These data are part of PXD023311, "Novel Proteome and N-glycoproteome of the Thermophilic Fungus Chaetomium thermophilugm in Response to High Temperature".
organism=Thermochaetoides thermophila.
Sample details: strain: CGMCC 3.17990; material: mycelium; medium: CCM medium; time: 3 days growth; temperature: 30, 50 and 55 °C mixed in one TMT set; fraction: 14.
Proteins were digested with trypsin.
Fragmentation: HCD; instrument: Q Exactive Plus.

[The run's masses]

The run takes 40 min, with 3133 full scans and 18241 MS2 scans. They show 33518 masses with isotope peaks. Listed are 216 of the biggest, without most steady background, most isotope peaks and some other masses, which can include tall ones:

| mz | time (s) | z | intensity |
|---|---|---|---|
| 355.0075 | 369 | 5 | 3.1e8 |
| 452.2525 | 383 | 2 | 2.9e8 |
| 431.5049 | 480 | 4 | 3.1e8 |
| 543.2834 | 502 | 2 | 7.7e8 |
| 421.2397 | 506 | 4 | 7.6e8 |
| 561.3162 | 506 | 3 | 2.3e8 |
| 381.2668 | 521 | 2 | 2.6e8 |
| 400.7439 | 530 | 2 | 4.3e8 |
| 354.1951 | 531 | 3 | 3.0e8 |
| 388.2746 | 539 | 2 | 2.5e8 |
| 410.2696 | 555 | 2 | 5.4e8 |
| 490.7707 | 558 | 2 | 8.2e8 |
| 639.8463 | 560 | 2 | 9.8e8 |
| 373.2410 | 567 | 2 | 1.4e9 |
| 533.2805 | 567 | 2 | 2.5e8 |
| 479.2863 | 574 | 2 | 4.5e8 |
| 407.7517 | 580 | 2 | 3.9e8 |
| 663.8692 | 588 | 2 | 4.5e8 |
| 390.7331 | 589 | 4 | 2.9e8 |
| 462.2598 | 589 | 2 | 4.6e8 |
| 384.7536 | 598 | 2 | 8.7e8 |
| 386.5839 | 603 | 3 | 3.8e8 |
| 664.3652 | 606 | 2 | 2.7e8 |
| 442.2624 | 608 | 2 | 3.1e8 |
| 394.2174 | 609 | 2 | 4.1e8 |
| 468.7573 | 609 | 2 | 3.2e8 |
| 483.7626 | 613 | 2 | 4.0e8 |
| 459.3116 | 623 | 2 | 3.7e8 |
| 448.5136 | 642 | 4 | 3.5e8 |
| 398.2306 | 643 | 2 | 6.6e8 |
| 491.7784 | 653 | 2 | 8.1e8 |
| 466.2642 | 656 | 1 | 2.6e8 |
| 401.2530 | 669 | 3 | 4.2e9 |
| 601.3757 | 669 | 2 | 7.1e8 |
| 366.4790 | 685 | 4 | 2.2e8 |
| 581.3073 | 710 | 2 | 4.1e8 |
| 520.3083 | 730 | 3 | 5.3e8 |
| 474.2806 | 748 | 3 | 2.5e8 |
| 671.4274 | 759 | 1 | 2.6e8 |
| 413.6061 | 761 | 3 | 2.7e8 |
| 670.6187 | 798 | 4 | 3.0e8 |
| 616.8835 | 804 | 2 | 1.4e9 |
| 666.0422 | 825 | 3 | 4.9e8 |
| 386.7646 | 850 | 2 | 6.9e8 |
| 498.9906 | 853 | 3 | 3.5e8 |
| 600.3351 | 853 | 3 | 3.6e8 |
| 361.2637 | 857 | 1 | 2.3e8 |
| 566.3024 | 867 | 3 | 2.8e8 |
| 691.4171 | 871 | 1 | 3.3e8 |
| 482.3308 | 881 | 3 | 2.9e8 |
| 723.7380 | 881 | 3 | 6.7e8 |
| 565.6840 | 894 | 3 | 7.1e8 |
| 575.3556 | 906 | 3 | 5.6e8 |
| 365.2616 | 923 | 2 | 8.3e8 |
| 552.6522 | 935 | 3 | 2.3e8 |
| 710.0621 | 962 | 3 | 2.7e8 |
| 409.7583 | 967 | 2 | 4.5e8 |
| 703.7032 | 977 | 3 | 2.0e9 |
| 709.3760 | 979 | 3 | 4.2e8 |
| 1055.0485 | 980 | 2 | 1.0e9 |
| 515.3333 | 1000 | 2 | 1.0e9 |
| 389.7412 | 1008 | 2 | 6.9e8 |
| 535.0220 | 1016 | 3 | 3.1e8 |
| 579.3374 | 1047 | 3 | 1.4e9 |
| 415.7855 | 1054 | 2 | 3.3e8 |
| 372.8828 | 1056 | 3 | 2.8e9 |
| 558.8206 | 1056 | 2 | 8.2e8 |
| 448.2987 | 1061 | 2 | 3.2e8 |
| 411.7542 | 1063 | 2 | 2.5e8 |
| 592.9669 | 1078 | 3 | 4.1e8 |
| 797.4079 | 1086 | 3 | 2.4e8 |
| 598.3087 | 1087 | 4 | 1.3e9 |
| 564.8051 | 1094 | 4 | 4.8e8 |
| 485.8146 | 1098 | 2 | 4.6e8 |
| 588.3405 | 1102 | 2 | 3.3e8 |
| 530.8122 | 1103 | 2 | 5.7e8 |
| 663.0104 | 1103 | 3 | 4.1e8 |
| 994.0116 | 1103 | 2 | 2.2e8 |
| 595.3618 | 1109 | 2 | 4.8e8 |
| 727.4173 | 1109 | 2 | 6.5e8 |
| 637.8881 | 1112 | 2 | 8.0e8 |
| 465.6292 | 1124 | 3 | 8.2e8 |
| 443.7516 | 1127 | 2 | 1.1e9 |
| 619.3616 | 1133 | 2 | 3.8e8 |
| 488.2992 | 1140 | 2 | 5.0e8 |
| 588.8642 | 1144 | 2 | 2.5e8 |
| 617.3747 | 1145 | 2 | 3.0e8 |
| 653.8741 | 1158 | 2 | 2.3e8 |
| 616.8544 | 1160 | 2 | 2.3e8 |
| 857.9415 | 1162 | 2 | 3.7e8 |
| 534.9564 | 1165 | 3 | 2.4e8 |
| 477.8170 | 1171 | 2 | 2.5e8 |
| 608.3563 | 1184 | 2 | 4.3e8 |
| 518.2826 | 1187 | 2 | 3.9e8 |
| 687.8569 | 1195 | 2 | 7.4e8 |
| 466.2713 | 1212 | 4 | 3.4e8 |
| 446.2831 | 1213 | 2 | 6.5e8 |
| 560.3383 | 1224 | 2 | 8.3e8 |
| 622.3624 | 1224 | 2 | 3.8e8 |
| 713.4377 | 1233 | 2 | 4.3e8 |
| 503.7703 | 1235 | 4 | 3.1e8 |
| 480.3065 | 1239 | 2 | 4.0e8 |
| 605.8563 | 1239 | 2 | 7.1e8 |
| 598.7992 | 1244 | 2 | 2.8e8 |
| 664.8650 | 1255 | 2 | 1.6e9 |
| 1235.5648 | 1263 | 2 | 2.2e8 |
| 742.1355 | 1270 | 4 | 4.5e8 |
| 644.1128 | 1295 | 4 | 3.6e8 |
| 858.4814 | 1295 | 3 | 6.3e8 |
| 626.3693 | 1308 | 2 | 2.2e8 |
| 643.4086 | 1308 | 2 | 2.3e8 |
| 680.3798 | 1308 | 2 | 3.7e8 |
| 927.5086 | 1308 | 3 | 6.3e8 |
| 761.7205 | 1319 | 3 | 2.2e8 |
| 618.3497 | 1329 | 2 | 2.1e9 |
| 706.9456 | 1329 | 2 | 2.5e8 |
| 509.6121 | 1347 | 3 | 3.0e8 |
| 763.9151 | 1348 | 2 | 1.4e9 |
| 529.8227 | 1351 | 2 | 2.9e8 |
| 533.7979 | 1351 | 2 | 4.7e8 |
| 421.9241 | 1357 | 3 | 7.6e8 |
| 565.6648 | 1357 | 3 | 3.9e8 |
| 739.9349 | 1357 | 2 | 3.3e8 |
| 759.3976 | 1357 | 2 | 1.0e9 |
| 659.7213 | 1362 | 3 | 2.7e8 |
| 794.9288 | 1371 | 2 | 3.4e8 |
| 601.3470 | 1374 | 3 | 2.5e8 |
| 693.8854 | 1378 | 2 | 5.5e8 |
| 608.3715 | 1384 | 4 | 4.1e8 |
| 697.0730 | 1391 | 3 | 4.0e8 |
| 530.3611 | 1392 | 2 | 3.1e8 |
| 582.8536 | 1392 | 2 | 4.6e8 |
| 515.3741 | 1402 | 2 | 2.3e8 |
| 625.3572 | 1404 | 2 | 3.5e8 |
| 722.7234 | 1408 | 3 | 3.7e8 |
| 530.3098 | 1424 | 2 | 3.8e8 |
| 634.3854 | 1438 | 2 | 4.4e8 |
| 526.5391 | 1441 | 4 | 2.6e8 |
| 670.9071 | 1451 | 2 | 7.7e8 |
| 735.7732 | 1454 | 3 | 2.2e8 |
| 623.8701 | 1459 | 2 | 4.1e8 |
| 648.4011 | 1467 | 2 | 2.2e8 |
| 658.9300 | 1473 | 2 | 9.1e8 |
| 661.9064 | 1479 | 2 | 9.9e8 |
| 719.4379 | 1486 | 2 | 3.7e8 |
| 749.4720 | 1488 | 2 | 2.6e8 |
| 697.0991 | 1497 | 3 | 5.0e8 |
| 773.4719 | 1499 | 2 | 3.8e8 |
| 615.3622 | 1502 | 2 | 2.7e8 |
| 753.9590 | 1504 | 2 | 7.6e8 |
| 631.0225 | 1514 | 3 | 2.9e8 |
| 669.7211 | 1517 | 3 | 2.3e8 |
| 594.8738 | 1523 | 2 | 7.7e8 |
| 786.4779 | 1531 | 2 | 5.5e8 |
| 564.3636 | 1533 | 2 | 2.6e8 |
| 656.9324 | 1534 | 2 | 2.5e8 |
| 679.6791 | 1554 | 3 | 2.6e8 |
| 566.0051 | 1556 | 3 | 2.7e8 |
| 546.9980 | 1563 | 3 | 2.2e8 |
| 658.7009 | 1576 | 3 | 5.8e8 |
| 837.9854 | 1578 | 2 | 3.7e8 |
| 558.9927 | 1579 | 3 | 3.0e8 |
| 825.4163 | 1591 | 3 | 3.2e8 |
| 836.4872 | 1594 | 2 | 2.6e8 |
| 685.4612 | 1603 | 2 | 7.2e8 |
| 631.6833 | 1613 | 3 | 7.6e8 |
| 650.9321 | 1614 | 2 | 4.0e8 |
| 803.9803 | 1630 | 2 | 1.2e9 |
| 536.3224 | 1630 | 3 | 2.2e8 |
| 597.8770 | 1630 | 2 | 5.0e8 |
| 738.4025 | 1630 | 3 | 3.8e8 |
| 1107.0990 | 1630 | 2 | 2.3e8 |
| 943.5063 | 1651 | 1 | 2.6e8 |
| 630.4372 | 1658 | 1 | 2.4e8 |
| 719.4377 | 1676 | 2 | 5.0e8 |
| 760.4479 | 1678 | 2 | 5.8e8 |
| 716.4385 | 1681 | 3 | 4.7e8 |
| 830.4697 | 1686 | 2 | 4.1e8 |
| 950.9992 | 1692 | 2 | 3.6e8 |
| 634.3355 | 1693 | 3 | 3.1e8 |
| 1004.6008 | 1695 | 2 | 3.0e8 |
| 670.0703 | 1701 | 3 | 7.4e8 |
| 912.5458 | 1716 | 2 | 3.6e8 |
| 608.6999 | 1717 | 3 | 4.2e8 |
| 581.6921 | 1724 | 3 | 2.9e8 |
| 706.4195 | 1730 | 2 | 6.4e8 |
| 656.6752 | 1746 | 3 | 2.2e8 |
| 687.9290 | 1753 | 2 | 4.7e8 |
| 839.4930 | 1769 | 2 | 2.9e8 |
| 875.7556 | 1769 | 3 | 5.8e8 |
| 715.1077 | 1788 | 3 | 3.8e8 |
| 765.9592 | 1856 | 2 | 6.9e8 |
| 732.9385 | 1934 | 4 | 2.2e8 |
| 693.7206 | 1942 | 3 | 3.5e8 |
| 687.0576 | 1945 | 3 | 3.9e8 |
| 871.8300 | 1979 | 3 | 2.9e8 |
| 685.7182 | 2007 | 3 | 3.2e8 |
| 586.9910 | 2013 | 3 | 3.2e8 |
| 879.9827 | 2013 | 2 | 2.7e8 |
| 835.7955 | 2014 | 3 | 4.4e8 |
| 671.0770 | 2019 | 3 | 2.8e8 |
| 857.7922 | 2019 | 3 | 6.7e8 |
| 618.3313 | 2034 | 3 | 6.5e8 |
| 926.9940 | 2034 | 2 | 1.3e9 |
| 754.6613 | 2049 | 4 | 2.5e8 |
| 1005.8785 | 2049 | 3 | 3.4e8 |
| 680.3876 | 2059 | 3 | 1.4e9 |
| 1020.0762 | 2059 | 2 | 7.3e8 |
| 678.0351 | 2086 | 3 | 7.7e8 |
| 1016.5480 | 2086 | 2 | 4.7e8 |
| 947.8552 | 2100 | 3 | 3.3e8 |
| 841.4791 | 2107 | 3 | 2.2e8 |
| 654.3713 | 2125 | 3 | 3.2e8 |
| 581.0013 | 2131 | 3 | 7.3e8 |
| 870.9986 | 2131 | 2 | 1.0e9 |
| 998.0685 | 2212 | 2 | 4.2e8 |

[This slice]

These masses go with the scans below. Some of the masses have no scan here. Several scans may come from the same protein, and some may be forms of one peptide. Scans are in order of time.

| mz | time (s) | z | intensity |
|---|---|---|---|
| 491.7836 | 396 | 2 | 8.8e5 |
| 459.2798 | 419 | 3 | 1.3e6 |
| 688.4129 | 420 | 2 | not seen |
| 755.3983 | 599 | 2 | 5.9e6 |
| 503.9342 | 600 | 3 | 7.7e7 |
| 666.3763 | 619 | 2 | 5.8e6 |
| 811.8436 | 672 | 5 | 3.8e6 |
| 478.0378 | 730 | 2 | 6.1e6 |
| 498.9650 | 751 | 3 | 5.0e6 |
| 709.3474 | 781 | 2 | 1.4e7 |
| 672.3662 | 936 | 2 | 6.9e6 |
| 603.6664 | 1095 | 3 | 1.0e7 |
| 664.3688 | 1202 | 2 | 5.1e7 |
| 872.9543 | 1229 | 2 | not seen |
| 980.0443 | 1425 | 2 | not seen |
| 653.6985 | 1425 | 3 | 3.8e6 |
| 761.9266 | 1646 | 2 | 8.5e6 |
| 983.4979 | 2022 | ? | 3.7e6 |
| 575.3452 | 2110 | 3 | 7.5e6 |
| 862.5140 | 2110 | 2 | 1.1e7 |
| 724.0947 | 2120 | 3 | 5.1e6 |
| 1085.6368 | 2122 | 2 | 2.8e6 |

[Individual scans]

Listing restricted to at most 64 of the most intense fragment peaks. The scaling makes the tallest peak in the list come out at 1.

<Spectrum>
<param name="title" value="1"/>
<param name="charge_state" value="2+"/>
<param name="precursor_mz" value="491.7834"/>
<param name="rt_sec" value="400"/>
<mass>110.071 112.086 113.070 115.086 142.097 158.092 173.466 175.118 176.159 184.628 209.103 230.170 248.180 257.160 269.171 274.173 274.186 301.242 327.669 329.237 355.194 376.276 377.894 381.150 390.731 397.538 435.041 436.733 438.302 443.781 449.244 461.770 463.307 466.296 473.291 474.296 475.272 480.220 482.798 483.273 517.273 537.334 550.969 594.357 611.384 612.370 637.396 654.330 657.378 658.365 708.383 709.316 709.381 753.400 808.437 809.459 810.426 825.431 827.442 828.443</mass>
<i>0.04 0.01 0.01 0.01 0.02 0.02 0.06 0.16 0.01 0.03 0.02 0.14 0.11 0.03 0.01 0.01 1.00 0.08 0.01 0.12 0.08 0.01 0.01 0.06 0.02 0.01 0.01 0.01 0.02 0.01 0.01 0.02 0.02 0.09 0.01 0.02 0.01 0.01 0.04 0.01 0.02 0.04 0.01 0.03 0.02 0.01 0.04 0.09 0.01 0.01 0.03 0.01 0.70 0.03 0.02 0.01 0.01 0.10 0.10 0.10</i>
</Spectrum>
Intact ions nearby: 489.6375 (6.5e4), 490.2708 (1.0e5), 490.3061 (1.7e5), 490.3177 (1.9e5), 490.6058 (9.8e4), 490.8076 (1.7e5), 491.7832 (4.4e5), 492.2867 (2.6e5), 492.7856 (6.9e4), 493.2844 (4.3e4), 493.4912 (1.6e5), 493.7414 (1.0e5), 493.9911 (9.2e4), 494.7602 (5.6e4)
Match: [+229.1629]-VHAGDVR (99%)
Source protein: PB1 domain-containing protein (CTHT_0071400, G0SFM7, Chaetomium thermophilum)
Peak labels: 175.118 = y1; 274.186 = y2; 517.273 = y5; 654.330 = y6; 327.669 = y6(2+); 329.237 = b1; 466.296 = b2; 537.334 = b3; 594.357 = b4; 709.381 = b5; 355.194 = b5(2+); 158.092 = y1-NH3; 257.160 = y2-NH3; 301.242 = a1; 438.302 = a2; 483.273 = parent-NH3(2+); 209.103 = HA internal; 381.150 = HAGD internal; 110.071 = immonium H; 112.086 = immonium R-NH3; 230.170 = intact tag

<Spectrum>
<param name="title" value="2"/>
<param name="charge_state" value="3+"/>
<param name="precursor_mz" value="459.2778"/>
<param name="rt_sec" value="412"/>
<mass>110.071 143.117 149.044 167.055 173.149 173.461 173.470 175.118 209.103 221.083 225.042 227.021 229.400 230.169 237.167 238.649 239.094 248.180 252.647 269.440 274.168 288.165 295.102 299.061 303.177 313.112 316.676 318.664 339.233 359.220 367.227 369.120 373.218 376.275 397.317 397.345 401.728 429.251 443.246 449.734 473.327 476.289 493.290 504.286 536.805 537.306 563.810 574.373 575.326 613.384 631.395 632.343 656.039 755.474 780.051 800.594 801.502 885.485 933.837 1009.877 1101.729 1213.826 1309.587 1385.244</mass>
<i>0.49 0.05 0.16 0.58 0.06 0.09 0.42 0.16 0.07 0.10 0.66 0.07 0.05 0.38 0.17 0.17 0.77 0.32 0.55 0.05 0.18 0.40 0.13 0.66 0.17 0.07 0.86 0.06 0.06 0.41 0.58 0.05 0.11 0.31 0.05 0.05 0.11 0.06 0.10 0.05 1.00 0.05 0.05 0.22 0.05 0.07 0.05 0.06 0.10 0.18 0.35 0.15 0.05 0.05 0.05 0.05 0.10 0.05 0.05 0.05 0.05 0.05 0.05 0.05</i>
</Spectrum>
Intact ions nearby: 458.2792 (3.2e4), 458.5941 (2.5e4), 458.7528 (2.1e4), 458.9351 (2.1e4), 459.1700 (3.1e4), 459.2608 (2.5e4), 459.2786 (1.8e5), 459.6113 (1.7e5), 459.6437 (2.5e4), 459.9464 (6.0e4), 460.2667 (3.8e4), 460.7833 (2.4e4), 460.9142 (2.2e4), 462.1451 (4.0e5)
Match: [+229.1629]-HHAGIGTPK[+229.1629] (99%)
Source protein: Ubiquitin-protein ligase-like protein (CTHT_0054870, G0SBU9, Chaetomium thermophilum)
Peak labels: 376.275 = y1; 473.327 = y2; 237.167 = y2(2+); 574.373 = y3; 631.395 = y4; 801.502 = y6; 367.227 = b1; 504.286 = b2; 252.647 = b2(2+); 575.326 = b3; 288.165 = b3(2+); 632.343 = b4; 316.676 = b4(2+); 373.218 = b5(2+); 401.728 = b6(2+); 613.384 = y4-H2O; 885.485 = b7-H2O; 443.246 = b7-H2O(2+); 339.233 = a1; 476.289 = a2; 209.103 = HA internal; 110.071 = immonium H; 230.169 = intact tag

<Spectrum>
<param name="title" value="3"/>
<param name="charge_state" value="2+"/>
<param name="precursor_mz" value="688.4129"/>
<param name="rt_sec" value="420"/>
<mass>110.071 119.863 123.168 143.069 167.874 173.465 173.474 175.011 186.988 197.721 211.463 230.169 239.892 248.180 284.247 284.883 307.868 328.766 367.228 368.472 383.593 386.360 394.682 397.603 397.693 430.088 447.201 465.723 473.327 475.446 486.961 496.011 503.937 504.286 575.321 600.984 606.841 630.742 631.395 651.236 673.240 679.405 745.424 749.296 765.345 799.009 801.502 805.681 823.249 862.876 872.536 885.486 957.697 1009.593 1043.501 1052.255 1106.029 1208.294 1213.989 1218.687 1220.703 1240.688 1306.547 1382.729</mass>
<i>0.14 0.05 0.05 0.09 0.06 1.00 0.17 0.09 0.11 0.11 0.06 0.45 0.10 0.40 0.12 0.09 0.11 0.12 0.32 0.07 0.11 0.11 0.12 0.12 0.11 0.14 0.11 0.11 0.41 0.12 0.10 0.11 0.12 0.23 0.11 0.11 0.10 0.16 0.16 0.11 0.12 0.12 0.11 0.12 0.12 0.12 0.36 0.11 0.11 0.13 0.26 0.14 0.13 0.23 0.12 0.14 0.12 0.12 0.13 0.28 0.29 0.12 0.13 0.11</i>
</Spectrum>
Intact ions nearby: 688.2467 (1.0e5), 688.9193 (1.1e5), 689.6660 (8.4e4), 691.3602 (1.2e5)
The same neutral mass as scan 2, in a different charge state and at about the same time. Recurring here: scan 2's b1, b2, b3, y2, y4 and y6.
Match: [+229.1629]-HHAGIGTPK[+229.1629] (99%)
Source protein: Ubiquitin-protein ligase-like protein (CTHT_0054870, G0SBU9, Chaetomium thermophilum)
Peak labels: 473.327 = y2; 631.395 = y4; 801.502 = y6; 872.536 = y7; 1009.593 = y8; 367.228 = b1; 504.286 = b2; 575.321 = b3; 745.424 = b5; 885.486 = b7-H2O; 679.405 = parent-H2O(2+); 110.071 = immonium H; 230.169 = intact tag

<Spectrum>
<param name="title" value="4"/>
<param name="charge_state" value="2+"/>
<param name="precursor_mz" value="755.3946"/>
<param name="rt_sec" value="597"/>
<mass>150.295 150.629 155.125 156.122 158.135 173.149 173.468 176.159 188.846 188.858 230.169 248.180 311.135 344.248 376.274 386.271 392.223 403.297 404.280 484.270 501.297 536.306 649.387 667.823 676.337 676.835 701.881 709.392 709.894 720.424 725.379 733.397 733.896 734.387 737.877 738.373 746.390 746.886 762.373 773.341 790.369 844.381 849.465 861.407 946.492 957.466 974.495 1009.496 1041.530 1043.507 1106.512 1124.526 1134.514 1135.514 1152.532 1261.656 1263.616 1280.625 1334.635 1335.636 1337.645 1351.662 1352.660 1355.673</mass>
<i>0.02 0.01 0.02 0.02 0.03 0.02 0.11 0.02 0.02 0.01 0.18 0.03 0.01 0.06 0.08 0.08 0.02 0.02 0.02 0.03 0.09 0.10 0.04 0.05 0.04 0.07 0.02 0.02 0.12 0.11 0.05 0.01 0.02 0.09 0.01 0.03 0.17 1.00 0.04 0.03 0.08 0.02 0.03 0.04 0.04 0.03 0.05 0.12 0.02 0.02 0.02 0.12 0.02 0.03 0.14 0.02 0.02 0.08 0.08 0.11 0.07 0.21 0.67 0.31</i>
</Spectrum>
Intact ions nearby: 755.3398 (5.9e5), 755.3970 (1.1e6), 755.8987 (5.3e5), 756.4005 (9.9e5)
Match: [+229.1629]-RDC[+57.0215]EAIC[+57.0215]K[+229.1629] (99%)
Source protein: homocitrate synthase (CTHT_0044760, G0S969, Chaetomium thermophilum)
Peak labels: 376.274 = y1; 536.306 = y2; 649.387 = y3; 720.424 = y4; 849.465 = y5; 1009.496 = y6; 1124.526 = y7; 386.271 = b1; 501.297 = b2; 790.369 = b4; 861.407 = b5; 974.495 = b6; 1134.514 = b7; 1106.512 = y7-H2O; 484.270 = b2-NH3; 773.341 = b4-NH3; 844.381 = b5-NH3; 957.466 = b6-NH3; 762.373 = a4; 946.492 = a6; 746.390 = parent-H2O(2+); 746.886 = parent-NH3(2+); 230.169 = intact tag; 1135.514 = b7 13C

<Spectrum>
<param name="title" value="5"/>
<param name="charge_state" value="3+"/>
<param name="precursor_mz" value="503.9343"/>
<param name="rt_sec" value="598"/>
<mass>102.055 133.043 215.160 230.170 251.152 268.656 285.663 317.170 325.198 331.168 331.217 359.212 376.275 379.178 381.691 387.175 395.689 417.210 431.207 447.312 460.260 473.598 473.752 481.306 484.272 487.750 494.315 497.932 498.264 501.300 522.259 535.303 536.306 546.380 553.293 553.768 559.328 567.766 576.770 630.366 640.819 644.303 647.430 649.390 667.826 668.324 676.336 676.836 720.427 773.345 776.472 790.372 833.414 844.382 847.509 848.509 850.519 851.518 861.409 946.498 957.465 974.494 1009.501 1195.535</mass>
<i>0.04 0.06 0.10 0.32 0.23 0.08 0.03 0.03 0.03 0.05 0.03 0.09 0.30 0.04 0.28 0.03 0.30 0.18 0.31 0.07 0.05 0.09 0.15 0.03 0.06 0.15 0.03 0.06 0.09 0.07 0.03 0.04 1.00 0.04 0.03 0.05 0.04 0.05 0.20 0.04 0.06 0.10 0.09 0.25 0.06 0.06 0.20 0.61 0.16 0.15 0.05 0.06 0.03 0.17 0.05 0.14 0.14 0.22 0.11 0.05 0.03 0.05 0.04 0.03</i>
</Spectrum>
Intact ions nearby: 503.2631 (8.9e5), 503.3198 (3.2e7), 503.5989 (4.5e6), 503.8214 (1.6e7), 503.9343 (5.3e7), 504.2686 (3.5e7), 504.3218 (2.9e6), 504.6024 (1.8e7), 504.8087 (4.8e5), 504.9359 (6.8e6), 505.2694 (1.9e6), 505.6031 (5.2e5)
Same neutral mass as scan 4, in a different charge state and at about the same time. The peaks in common include that scan's b4, b5, b6, y1, y2, y3, y4 and y6.
Match: [+229.1629]-RDC[+57.0215]EAIC[+57.0215]K[+229.1629] (99%)
Source protein: homocitrate synthase (CTHT_0044760, G0S969, Chaetomium thermophilum)
Peak labels: 376.275 = y1; 536.306 = y2; 268.656 = y2(2+); 649.390 = y3; 325.198 = y3(2+); 720.427 = y4; 1009.501 = y6; 501.300 = b2; 251.152 = b2(2+); 331.168 = b3(2+); 790.372 = b4; 395.689 = b4(2+); 861.409 = b5; 431.207 = b5(2+); 974.494 = b6; 487.750 = b6(2+); 567.766 = b7(2+); 484.272 = b2-NH3; 644.303 = b3-NH3; 773.345 = b4-NH3; 387.175 = b4-NH3(2+); 844.382 = b5-NH3; 957.465 = b6-NH3; 833.414 = a5; 946.498 = a6; 497.932 = parent-H2O(3+); 498.264 = parent-NH3(3+); 102.055 = immonium E; 133.043 = immonium C(cam); 230.170 = intact tag

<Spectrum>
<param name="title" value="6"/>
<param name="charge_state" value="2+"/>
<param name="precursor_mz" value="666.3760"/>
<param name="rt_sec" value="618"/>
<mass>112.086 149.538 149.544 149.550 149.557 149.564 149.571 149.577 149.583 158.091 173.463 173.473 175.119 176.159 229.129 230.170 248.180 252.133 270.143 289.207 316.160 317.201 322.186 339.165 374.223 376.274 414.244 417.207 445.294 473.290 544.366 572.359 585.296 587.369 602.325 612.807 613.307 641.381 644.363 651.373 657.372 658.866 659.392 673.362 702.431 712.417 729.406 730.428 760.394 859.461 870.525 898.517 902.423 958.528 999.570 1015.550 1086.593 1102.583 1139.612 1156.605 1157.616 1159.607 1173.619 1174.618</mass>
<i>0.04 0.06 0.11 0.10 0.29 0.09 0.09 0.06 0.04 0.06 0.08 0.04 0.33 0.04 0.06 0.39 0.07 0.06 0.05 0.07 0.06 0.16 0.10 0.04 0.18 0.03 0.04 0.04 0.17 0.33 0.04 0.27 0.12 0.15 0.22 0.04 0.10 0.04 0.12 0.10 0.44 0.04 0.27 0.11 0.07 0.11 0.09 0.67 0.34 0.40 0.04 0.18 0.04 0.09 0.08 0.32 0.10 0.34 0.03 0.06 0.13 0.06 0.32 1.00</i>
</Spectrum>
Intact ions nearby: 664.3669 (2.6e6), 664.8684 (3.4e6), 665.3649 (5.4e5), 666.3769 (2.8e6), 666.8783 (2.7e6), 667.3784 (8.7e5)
Match: [+229.1629]-SGVVSAPATSAR (99%)
Source protein: THO complex subunit 2 (CTHT_0037990, G0S891, Chaetomium thermophilum)
Peak labels: 175.119 = y1; 602.325 = y6; 673.362 = y7; 760.394 = y8; 859.461 = y9; 958.528 = y10; 1015.550 = y11; 317.201 = b1; 374.223 = b2; 473.290 = b3; 572.359 = b4; 659.392 = b5; 730.428 = b6; 898.517 = b8; 999.570 = b9; 1086.593 = b10; 158.091 = y1-NH3; 229.129 = y2-NH3; 316.160 = y3-NH3; 417.207 = y4-NH3; 585.296 = y6-NH3; 641.381 = b5-H2O; 712.417 = b6-H2O; 289.207 = a1; 445.294 = a3; 544.366 = a4; 702.431 = a6; 870.525 = a8; 657.372 = parent-H2O(2+); 252.133 = PAT-H2O internal; 270.143 = PAT internal; 112.086 = immonium R-NH3; 230.170 = intact tag

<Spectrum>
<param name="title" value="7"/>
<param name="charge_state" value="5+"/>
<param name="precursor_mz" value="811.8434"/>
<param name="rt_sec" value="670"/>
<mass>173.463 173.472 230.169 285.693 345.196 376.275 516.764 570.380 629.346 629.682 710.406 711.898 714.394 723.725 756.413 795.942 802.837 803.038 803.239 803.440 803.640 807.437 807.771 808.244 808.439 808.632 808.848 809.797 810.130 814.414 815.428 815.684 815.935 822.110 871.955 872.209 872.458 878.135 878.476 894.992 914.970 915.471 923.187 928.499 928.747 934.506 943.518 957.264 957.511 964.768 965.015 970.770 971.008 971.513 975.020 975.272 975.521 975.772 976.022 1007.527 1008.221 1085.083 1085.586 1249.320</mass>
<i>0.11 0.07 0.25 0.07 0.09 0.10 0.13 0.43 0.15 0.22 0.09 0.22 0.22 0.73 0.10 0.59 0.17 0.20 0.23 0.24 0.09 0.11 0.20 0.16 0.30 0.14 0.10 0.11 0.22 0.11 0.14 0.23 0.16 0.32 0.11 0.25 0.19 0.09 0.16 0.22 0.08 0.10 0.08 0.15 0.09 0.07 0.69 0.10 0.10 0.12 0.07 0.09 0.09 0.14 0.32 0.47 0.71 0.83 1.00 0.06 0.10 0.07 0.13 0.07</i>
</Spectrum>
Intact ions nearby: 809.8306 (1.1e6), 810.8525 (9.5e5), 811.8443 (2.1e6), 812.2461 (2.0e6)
Match: [+229.1629]-DAGTSSQRPGTPATAPSK[+229.1629]PPTPAPAASSGRPEPPK[+229.1629] as its M+1 isotope (90%)
Source protein: THO complex subunit 2 (CTHT_0037990, G0S891, Chaetomium thermophilum)
Peak labels: 376.275 = y1; 570.380 = y3; 285.693 = y3(2+); 711.898 = y12(2+); 795.942 = y14(2+); 894.992 = y16(2+); 943.518 = y17(2+); 629.346 = y17(3+); 809.797 = y20(3+); 923.187 = y24(3+); 1008.221 = y27(3+); 345.196 = b1; 516.764 = b8(2+); 814.414 = b15(2+); 1085.083 = b18(2+); 723.725 = b18(3+); 822.110 = b21(3+); 878.135 = b23(3+); 934.506 = y17-H2O(2+); 808.244 = parent-NH3(5+); 230.169 = intact tag; 629.682 = y17(3+) 13C; 808.439 = parent-NH3(5+) 13C; 810.130 = y20(3+) 13C; 878.476 = b23(3+) 13C; 1085.586 = b18(2+) 13C

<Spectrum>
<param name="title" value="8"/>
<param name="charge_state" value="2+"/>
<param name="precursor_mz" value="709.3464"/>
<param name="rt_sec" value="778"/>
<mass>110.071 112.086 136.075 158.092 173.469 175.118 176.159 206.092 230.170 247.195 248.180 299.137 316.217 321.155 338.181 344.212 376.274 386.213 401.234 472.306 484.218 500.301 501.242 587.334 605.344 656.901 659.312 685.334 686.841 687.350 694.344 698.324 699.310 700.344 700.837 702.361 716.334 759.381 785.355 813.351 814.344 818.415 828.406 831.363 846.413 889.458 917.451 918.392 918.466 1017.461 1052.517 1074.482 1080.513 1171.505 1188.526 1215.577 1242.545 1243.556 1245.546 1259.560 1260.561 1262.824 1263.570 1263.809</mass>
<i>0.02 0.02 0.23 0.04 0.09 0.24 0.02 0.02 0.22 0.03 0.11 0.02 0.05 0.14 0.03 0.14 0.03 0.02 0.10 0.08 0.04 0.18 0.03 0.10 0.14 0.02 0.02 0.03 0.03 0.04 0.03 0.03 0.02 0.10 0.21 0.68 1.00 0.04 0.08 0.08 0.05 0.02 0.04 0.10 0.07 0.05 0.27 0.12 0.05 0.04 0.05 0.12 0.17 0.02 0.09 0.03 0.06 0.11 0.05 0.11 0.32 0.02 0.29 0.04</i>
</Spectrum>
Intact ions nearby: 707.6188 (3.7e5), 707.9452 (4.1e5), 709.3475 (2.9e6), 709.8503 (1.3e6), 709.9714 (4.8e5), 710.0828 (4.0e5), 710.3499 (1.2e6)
Match: [+229.1629]-NGVSN[+0.9840]GSAYYR (99%)
Source protein: homocitrate synthase (CTHT_0044760, G0S969, Chaetomium thermophilum)
Peak labels: 175.118 = y1; 338.181 = y2; 501.242 = y3; 659.312 = y5; 716.334 = y6; 831.363 = y7; 918.392 = y8; 1017.461 = y9; 1074.482 = y10; 344.212 = b1; 401.234 = b2; 500.301 = b3; 587.334 = b4; 702.361 = b5; 759.381 = b6; 846.413 = b7; 917.451 = b8; 1080.513 = b9; 158.092 = y1-NH3; 321.155 = y2-NH3; 484.218 = y3-NH3; 698.324 = y6-H2O; 699.310 = y6-NH3; 813.351 = y7-H2O; 685.334 = b5-NH3; 828.406 = b7-H2O; 316.217 = a1; 472.306 = a3; 818.415 = a7; 889.458 = a8; 1052.517 = a9; 700.344 = parent-H2O(2+); 700.837 = parent-NH3(2+); 112.086 = immonium R-NH3; 136.075 = immonium Y; 230.170 = intact tag

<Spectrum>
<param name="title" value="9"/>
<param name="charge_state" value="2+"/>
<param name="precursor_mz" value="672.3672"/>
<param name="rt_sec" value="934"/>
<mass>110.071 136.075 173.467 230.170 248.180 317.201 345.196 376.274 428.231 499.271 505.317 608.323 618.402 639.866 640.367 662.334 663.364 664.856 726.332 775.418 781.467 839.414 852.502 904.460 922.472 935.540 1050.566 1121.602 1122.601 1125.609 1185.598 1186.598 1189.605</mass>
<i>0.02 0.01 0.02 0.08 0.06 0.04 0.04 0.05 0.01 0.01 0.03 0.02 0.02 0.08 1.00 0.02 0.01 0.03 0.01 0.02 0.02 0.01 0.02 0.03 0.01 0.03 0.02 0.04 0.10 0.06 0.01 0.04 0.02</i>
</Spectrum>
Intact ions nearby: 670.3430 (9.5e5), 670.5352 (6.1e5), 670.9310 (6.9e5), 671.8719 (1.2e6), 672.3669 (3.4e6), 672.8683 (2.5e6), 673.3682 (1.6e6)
Match: [+229.1629]-DM[+15.9949]AYIEK[+229.1629] (90%)
Source protein: homocitrate synthase (CTHT_0044760, G0S969, Chaetomium thermophilum)
Peak labels: 376.274 = y1; 505.317 = y2; 618.402 = y3; 781.467 = y4; 852.502 = y5; 345.196 = b1; 726.332 = b4; 839.414 = b5; 935.540 = y6-CH4SO; 428.231 = b2-CH4SO; 499.271 = b3-CH4SO; 662.334 = b4-CH4SO; 775.418 = b5-CH4SO; 904.460 = b6-CH4SO; 317.201 = a1; 640.367 = parent-CH4SO(2+); 663.364 = parent-H2O(2+); 136.075 = immonium Y; 230.170 = intact tag

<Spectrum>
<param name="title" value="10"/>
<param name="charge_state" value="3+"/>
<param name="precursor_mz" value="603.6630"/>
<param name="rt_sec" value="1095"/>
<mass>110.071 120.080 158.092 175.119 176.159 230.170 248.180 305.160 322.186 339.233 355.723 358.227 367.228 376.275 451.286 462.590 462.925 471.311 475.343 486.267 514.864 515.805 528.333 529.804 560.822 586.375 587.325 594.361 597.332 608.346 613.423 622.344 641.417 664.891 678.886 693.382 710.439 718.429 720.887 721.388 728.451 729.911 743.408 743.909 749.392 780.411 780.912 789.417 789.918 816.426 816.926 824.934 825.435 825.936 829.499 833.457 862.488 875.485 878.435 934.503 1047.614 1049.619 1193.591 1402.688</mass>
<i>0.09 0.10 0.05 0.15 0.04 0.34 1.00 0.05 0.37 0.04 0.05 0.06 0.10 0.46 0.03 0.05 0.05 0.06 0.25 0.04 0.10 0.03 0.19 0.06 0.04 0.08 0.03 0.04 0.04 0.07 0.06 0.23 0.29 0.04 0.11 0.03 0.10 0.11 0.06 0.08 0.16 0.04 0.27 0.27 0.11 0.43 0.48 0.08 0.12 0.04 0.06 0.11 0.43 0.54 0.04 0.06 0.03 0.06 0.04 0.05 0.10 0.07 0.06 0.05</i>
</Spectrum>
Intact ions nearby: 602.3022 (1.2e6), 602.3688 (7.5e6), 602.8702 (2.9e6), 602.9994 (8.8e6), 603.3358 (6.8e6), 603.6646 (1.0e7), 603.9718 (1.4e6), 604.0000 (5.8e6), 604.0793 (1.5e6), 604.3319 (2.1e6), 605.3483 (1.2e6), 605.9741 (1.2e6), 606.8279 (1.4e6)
Match: [+229.1629]-QLGLSM[+15.9949]TDDQVK[+229.1629] (99%)
Source protein: homocitrate synthase (CTHT_0044760, G0S969, Chaetomium thermophilum)
Peak labels: 376.275 = y1; 475.343 = y2; 718.429 = y4; 833.457 = y5; 934.503 = y6; 358.227 = b1; 471.311 = b2; 528.333 = b3; 641.417 = b4; 728.451 = b5; 875.485 = b6; 586.375 = y3-NH3; 816.426 = y5-NH3; 710.439 = b5-H2O; 613.423 = a4; 230.170 = intact tag

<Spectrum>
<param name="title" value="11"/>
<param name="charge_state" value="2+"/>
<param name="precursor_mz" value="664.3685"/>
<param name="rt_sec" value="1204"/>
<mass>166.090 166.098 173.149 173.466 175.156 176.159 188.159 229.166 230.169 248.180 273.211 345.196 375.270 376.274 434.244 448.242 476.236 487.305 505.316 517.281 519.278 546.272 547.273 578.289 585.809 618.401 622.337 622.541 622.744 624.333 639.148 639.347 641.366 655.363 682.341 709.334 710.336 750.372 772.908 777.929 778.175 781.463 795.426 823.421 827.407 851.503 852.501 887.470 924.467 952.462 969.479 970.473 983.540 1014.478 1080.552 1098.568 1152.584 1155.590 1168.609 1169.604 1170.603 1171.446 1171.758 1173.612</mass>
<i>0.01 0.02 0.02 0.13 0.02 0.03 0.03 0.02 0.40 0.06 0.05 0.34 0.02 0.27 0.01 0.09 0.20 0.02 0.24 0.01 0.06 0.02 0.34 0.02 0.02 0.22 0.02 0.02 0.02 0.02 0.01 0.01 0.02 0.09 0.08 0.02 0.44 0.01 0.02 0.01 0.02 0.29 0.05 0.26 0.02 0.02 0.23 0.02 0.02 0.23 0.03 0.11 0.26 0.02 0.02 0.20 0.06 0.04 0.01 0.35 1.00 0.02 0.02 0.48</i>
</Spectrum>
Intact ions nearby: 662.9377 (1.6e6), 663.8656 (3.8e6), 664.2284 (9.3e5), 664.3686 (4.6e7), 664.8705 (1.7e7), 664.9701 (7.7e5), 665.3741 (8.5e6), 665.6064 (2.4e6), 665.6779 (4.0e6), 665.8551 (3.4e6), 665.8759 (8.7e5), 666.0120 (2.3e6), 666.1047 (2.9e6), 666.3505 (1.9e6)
Compared with scan 9, the neutral mass is about 16.00 Da lighter. The peaks in common include that scan's b1, y1, y2, y3, y4 and y5. Moved by the same mass: scan 9's b4 to 710.336, b5 to 823.421.
Match: [+229.1629]-DMAYIEK[+229.1629] (99%)
Source protein: homocitrate synthase (CTHT_0044760, G0S969, Chaetomium thermophilum)
Peak labels: 376.274 = y1; 505.316 = y2; 618.401 = y3; 781.463 = y4; 852.501 = y5; 983.540 = y6; 345.196 = b1; 476.236 = b2; 547.273 = b3; 710.336 = b4; 823.421 = b5; 952.462 = b6; 487.305 = y2-H2O; 448.242 = a2; 519.278 = a3; 682.341 = a4; 795.426 = a5; 924.467 = a6; 655.363 = parent-H2O(2+); 230.169 = intact tag

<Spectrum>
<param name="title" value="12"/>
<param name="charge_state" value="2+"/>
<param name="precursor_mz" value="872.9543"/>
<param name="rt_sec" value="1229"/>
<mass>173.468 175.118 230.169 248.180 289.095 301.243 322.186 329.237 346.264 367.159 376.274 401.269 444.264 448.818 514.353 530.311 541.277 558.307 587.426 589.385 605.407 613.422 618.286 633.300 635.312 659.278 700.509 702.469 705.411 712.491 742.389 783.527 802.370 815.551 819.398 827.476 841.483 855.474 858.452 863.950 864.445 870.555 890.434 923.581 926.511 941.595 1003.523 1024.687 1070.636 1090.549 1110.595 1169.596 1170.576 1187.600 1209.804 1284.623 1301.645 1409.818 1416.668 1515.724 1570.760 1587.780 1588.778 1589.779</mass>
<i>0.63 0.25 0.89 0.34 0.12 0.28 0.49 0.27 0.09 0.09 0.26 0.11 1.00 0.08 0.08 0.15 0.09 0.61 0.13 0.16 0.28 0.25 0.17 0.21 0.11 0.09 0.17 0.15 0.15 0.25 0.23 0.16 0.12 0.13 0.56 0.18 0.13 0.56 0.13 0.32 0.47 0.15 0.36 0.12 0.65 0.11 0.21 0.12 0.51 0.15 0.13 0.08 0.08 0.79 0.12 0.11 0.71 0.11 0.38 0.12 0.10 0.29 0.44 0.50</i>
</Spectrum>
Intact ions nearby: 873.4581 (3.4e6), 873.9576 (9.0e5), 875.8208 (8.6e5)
Match: [+229.1629]-VDNPSLAPSPSEFR (99%)
Source protein: Calponin-homology (CH) domain-containing protein (CTHT_0005040, G0RY14, Chaetomium thermophilum)
Peak labels: 175.118 = y1; 322.186 = y2; 635.312 = y5; 819.398 = y7; 890.434 = y8; 1003.523 = y9; 1090.549 = y10; 1187.600 = y11; 1301.645 = y12; 1416.668 = y13; 329.237 = b1; 444.264 = b2; 558.307 = b3; 742.389 = b5; 855.474 = b6; 926.511 = b7; 1110.595 = b9; 618.286 = y5-NH3; 802.370 = y7-NH3; 1169.596 = y11-H2O; 1170.576 = y11-NH3; 1284.623 = y12-NH3; 541.277 = b3-NH3; 301.243 = a1; 530.311 = a3; 827.476 = a6; 863.950 = parent-H2O(2+); 864.445 = parent-NH3(2+); 230.169 = intact tag

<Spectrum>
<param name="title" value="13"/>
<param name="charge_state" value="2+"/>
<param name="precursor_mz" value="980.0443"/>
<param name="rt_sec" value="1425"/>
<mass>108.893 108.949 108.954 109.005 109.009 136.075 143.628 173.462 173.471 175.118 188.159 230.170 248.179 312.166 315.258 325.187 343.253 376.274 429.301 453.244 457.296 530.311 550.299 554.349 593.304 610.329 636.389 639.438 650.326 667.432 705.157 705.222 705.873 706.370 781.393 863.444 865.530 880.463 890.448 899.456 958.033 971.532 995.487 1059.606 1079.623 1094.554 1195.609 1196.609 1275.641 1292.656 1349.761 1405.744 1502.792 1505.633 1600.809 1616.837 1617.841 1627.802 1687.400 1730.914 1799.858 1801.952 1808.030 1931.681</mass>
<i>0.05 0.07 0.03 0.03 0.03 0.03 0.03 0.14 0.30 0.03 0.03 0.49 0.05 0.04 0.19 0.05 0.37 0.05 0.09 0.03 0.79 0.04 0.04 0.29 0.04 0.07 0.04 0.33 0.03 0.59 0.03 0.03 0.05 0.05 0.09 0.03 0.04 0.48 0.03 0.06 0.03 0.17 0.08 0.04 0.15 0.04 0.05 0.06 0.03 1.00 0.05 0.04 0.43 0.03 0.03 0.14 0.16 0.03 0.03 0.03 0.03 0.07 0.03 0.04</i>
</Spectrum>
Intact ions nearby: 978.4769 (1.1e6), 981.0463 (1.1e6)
Match: [+229.1629]-LNPIPTVDVGGGPPSGPR (99%)
Source protein: THO complex subunit 2 (CTHT_0037990, G0S891, Chaetomium thermophilum)
Peak labels: 175.118 = y1; 610.329 = y6; 781.393 = y9; 880.463 = y10; 995.487 = y11; 1094.554 = y12; 1195.609 = y13; 1292.656 = y14; 1405.744 = y15; 1502.792 = y16; 1616.837 = y17; 343.253 = b1; 457.296 = b2; 554.349 = b3; 667.432 = b4; 865.530 = b6; 1079.623 = b8; 1349.761 = b12; 312.166 = y3-NH3; 593.304 = y6-NH3; 650.326 = y7-NH3; 1275.641 = y14-NH3; 315.258 = a1; 429.301 = a2; 639.438 = a4; 971.532 = parent-NH3(2+); 325.187 = NPI internal; 230.170 = intact tag; 1196.609 = y13 13C; 1617.841 = y17 13C

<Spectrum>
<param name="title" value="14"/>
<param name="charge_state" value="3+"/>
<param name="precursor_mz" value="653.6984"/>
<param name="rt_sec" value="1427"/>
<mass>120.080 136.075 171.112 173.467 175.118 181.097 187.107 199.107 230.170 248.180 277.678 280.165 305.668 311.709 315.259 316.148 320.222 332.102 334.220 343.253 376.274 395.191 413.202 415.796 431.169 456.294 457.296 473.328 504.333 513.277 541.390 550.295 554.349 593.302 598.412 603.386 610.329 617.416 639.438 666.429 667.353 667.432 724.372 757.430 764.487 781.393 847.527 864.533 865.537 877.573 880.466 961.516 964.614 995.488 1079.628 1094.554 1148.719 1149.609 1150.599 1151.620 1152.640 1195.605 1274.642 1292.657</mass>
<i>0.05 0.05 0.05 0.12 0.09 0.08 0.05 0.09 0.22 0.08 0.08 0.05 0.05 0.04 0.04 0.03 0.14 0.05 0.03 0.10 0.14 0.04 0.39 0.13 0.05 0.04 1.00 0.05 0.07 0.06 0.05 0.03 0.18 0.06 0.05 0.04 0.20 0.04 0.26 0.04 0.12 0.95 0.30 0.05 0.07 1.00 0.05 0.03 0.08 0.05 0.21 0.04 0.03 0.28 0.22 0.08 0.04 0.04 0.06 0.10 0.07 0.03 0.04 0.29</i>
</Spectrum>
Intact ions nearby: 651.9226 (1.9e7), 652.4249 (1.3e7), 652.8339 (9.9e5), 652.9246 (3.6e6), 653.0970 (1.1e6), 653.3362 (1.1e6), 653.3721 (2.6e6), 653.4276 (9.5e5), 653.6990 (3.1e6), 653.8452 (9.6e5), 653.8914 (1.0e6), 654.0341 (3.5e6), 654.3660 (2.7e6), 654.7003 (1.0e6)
The same neutral mass as scan 13, in a different charge state and at about the same time. Recurring here: scan 13's y1, y6, y9, y10, y11, y12, y13 and y14.
Match: [+229.1629]-LNPIPTVDVGGGPPSGPR (99%)
Source protein: THO complex subunit 2 (CTHT_0037990, G0S891, Chaetomium thermophilum)
Peak labels: 175.118 = y1; 513.277 = y5; 610.329 = y6; 305.668 = y6(2+); 667.353 = y7; 724.372 = y8; 781.393 = y9; 880.466 = y10; 995.488 = y11; 1094.554 = y12; 1195.605 = y13; 1292.657 = y14; 343.253 = b1; 457.296 = b2; 554.349 = b3; 667.432 = b4; 764.487 = b5; 865.537 = b6; 1079.628 = b8; 593.302 = y6-NH3; 1274.642 = y14-H2O; 847.527 = b6-H2O; 315.259 = a1; 639.438 = a4; 171.112 = PT-CO internal; 181.097 = PT-H2O internal; 199.107 = PT internal; 316.148 = TVD internal; 413.202 = PTVD internal; 230.170 = intact tag

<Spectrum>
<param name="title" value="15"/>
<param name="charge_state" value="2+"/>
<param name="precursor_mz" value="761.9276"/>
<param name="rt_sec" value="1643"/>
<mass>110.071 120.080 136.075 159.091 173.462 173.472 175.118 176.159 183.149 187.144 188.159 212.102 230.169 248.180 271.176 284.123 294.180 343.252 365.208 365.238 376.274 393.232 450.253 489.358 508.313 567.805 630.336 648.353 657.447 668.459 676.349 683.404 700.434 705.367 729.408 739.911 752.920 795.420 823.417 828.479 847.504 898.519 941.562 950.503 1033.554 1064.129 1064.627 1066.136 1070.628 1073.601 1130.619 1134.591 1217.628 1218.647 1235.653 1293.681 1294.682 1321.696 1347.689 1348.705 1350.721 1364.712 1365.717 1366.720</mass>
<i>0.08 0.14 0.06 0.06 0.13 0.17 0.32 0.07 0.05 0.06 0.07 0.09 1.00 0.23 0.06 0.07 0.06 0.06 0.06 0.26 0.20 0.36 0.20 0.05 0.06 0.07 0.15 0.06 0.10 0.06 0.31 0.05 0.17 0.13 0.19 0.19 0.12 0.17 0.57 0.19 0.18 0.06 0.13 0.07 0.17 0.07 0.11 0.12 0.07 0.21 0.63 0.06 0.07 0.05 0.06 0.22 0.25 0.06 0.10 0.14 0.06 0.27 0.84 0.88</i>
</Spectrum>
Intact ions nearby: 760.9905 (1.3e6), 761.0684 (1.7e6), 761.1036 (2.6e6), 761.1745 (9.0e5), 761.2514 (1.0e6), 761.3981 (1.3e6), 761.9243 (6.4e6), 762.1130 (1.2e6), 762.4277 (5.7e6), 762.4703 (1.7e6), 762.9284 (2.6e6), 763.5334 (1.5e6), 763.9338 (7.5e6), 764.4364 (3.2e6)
Match: [+229.1629]-YGPEFPLTTIR (99%)
Source protein: Homoserine o-acetyltransferase-like protein (CTHT_0038000, G0S892, Chaetomium thermophilum)
Peak labels: 175.118 = y1; 700.434 = y6; 847.504 = y7; 1073.601 = y9; 1130.619 = y10; 393.232 = b1; 450.253 = b2; 676.349 = b4; 823.417 = b5; 1033.554 = b7; 1134.591 = b8; 1235.653 = b9; 271.176 = y2-NH3; 683.404 = y6-NH3; 1217.628 = b9-H2O; 365.238 = a1; 648.353 = a4; 795.420 = a5; 752.920 = parent-H2O(2+); 284.123 = GPE internal; 120.080 = immonium F; 136.075 = immonium Y; 230.169 = intact tag

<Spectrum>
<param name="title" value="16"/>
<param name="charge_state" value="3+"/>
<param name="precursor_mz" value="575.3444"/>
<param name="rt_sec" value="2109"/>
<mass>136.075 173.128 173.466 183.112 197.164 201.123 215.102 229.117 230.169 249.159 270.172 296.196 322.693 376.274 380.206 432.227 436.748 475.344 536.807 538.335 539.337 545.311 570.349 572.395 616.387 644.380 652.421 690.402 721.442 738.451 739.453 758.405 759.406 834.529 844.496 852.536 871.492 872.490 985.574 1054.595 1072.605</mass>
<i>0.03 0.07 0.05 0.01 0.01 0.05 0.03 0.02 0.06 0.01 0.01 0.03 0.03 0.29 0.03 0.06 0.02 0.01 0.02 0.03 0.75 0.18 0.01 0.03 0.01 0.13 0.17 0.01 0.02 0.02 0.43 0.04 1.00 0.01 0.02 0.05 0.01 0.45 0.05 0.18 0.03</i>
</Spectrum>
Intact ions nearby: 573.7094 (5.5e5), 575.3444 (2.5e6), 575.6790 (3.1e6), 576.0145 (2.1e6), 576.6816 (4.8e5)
Match: [+229.1629]-SDLVDLLSLYK[+229.1629] (99%)
Source protein: homocitrate synthase (CTHT_0044760, G0S969, Chaetomium thermophilum)
Peak labels: 376.274 = y1; 539.337 = y2; 270.172 = y2(2+); 652.421 = y3; 739.453 = y4; 852.536 = y5; 432.227 = b2; 545.311 = b3; 644.380 = b4; 759.406 = b5; 872.490 = b6; 985.574 = b7; 1072.605 = b8; 721.442 = y4-H2O; 834.529 = y5-H2O; 1054.595 = b8-H2O; 616.387 = a4; 844.496 = a6; 173.128 = LS-CO internal; 183.112 = LS-H2O internal; 201.123 = LS internal; 215.102 = VD internal; 229.117 = DL internal; 136.075 = immonium Y; 230.169 = intact tag

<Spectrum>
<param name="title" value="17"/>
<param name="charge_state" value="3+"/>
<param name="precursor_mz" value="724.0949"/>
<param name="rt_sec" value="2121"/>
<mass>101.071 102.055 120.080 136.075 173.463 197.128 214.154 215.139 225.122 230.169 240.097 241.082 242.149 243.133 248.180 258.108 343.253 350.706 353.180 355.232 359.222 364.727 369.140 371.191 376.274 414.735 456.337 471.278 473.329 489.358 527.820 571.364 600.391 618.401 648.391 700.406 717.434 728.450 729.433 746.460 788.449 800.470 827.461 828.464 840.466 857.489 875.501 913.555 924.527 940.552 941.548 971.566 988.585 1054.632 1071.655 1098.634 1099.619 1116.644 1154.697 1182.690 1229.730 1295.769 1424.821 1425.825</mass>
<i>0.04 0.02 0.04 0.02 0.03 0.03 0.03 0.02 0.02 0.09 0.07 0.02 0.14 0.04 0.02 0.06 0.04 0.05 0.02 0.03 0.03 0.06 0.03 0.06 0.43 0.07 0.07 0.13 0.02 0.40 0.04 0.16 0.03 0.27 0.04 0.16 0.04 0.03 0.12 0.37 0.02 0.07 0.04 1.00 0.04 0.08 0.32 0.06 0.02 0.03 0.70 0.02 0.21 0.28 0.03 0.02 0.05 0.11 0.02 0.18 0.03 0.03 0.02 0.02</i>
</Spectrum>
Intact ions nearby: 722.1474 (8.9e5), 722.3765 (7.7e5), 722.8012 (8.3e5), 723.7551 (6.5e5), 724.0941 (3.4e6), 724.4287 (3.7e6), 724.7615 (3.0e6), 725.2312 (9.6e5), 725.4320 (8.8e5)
Match: [+229.1629]-LLDEQILQLEQELK[+229.1629] (99%)
Source protein: Calponin-homology (CH) domain-containing protein (CTHT_0005040, G0RY14, Chaetomium thermophilum)
Peak labels: 376.274 = y1; 489.358 = y2; 618.401 = y3; 746.460 = y4; 875.501 = y5; 988.585 = y6; 1116.644 = y7; 1229.730 = y8; 343.253 = b1; 456.337 = b2; 571.364 = b3; 700.406 = b4; 828.464 = b5; 941.548 = b6; 1054.632 = b7; 1182.690 = b8; 1295.769 = b9; 1424.821 = b10; 600.391 = y3-H2O; 728.450 = y4-H2O; 729.433 = y4-NH3; 364.727 = y4-H2O(2+); 857.489 = y5-H2O; 971.566 = y6-NH3; 1098.634 = y7-H2O; 1099.619 = y7-NH3; 924.527 = b6-NH3; 800.470 = a5; 913.555 = a6; 1154.697 = a8; 214.154 = QI-CO internal; 215.139 = LE-CO internal; 225.122 = LE-H2O internal; 240.097 = EQ-H2O internal; 242.149 = QI internal; 243.133 = LE internal; 258.108 = EQ internal; 353.180 = EQI-H2O internal; 355.232 = QIL internal; 371.191 = EQI internal; 101.071 = immonium Q; 102.055 = immonium E; 230.169 = intact tag; 1425.825 = b10 13C

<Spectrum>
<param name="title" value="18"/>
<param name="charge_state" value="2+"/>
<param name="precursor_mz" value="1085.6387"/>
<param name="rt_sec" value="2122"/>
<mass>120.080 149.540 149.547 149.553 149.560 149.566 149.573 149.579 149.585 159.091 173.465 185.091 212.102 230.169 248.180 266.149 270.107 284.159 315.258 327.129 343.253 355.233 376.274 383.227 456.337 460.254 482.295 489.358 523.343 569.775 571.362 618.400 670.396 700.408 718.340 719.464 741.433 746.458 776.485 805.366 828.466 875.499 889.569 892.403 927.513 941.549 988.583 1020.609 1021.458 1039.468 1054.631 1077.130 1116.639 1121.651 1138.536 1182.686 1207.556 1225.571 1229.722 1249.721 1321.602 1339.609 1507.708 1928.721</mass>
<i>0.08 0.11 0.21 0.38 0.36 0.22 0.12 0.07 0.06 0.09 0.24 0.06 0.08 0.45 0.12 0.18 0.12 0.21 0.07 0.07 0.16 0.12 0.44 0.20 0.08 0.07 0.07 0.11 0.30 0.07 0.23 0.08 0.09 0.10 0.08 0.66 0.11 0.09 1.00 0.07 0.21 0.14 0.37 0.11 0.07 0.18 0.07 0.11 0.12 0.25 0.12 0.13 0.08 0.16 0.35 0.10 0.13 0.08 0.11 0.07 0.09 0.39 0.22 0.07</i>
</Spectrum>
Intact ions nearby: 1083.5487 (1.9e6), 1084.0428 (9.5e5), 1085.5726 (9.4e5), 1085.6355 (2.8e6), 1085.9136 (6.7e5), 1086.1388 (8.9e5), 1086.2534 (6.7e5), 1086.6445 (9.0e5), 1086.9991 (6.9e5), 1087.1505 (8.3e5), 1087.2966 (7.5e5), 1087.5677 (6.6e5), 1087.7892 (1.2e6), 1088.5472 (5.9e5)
The same neutral mass as scan 17, at another charge and at about the same time. The peaks in common include that scan's y1, y2, y3, y4, y5, y6, y7 and y8.
Match: [+229.1629]-LLDEQILQLEQELK[+229.1629] (99%)
Source protein: Calponin-homology (CH) domain-containing protein (CTHT_0005040, G0RY14, Chaetomium thermophilum)
Peak labels: 376.274 = y1; 489.358 = y2; 618.400 = y3; 746.458 = y4; 875.499 = y5; 988.583 = y6; 1116.639 = y7; 1229.722 = y8; 343.253 = b1; 456.337 = b2; 571.362 = b3; 700.408 = b4; 828.466 = b5; 941.549 = b6; 1054.631 = b7; 1182.686 = b8; 315.258 = a1; 1077.130 = parent-NH3(2+); 355.233 = QIL internal; 230.169 = intact tag

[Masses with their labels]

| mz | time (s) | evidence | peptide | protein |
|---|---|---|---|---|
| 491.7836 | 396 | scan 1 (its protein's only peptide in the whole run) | [+229.1629]-VHAGDVR | PB1 domain-containing protein (G0SFM7) (rests on one peptide) |
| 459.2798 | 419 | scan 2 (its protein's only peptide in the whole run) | [+229.1629]-HHAGIGTPK[+229.1629] | Ubiquitin-protein ligase-like protein (G0SBU9) (rests on one peptide) |
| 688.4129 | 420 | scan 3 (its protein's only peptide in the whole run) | [+229.1629]-HHAGIGTPK[+229.1629] | Ubiquitin-protein ligase-like protein (G0SBU9) (rests on one peptide) |
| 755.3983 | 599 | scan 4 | [+229.1629]-RDC[+57.0215]EAIC[+57.0215]K[+229.1629] | homocitrate synthase (G0S969) |
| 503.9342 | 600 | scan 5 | [+229.1629]-RDC[+57.0215]EAIC[+57.0215]K[+229.1629] | homocitrate synthase (G0S969) |
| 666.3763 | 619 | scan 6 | [+229.1629]-SGVVSAPATSAR | THO complex subunit 2 (G0S891) |
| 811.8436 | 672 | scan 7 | [+229.1629]-DAGTSSQRPGTPATAPSK[+229.1629]PPTPAPAASSGRPEPPK[+229.1629] as its M+1 isotope | THO complex subunit 2 (G0S891) |
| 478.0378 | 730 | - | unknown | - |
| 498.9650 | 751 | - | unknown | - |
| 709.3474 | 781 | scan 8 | [+229.1629]-NGVSN[+0.9840]GSAYYR | homocitrate synthase (G0S969) |
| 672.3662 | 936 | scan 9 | [+229.1629]-DM[+15.9949]AYIEK[+229.1629] | homocitrate synthase (G0S969) |
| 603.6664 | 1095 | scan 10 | [+229.1629]-QLGLSM[+15.9949]TDDQVK[+229.1629] | homocitrate synthase (G0S969) |
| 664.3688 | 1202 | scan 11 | [+229.1629]-DMAYIEK[+229.1629] | homocitrate synthase (G0S969) |
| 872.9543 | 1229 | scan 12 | [+229.1629]-VDNPSLAPSPSEFR | Calponin-homology (CH) domain-containing protein (G0RY14) |
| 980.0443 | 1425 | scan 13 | [+229.1629]-LNPIPTVDVGGGPPSGPR | THO complex subunit 2 (G0S891) |
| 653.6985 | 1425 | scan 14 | [+229.1629]-LNPIPTVDVGGGPPSGPR | THO complex subunit 2 (G0S891) |
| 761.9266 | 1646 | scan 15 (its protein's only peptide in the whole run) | [+229.1629]-YGPEFPLTTIR | Homoserine o-acetyltransferase-like protein (G0S892) (rests on one peptide) |
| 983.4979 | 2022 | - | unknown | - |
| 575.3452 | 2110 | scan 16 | [+229.1629]-SDLVDLLSLYK[+229.1629] | homocitrate synthase (G0S969) |
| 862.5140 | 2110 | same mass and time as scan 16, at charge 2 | [+229.1629]-SDLVDLLSLYK[+229.1629] | homocitrate synthase (G0S969) |
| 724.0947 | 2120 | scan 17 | [+229.1629]-LLDEQILQLEQELK[+229.1629] | Calponin-homology (CH) domain-containing protein (G0RY14) |
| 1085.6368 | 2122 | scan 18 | [+229.1629]-LLDEQILQLEQELK[+229.1629] | Calponin-homology (CH) domain-containing protein (G0RY14) |

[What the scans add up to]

- Scans 4, 5, 8, 9, 10, 11 and 16: 5 peptides of homocitrate synthase (CTHT_0044760, G0S969, Chaetomium thermophilum). These scans cover residues 12-22, 90-97, 144-150, 176-186 and 368-379 of its 437 residues.
- Scans 6, 7, 13 and 14: 3 peptides of THO complex subunit 2 (CTHT_0037990, G0S891, Chaetomium thermophilum). These scans cover residues 1550-1561, 1651-1685 and 2029-2046 of its 2651 residues.
- Scans 12, 17 and 18: 2 peptides of Calponin-homology (CH) domain-containing protein (CTHT_0005040, G0RY14, Chaetomium thermophilum). These scans cover residues 81-94 and 330-343 of its 815 residues.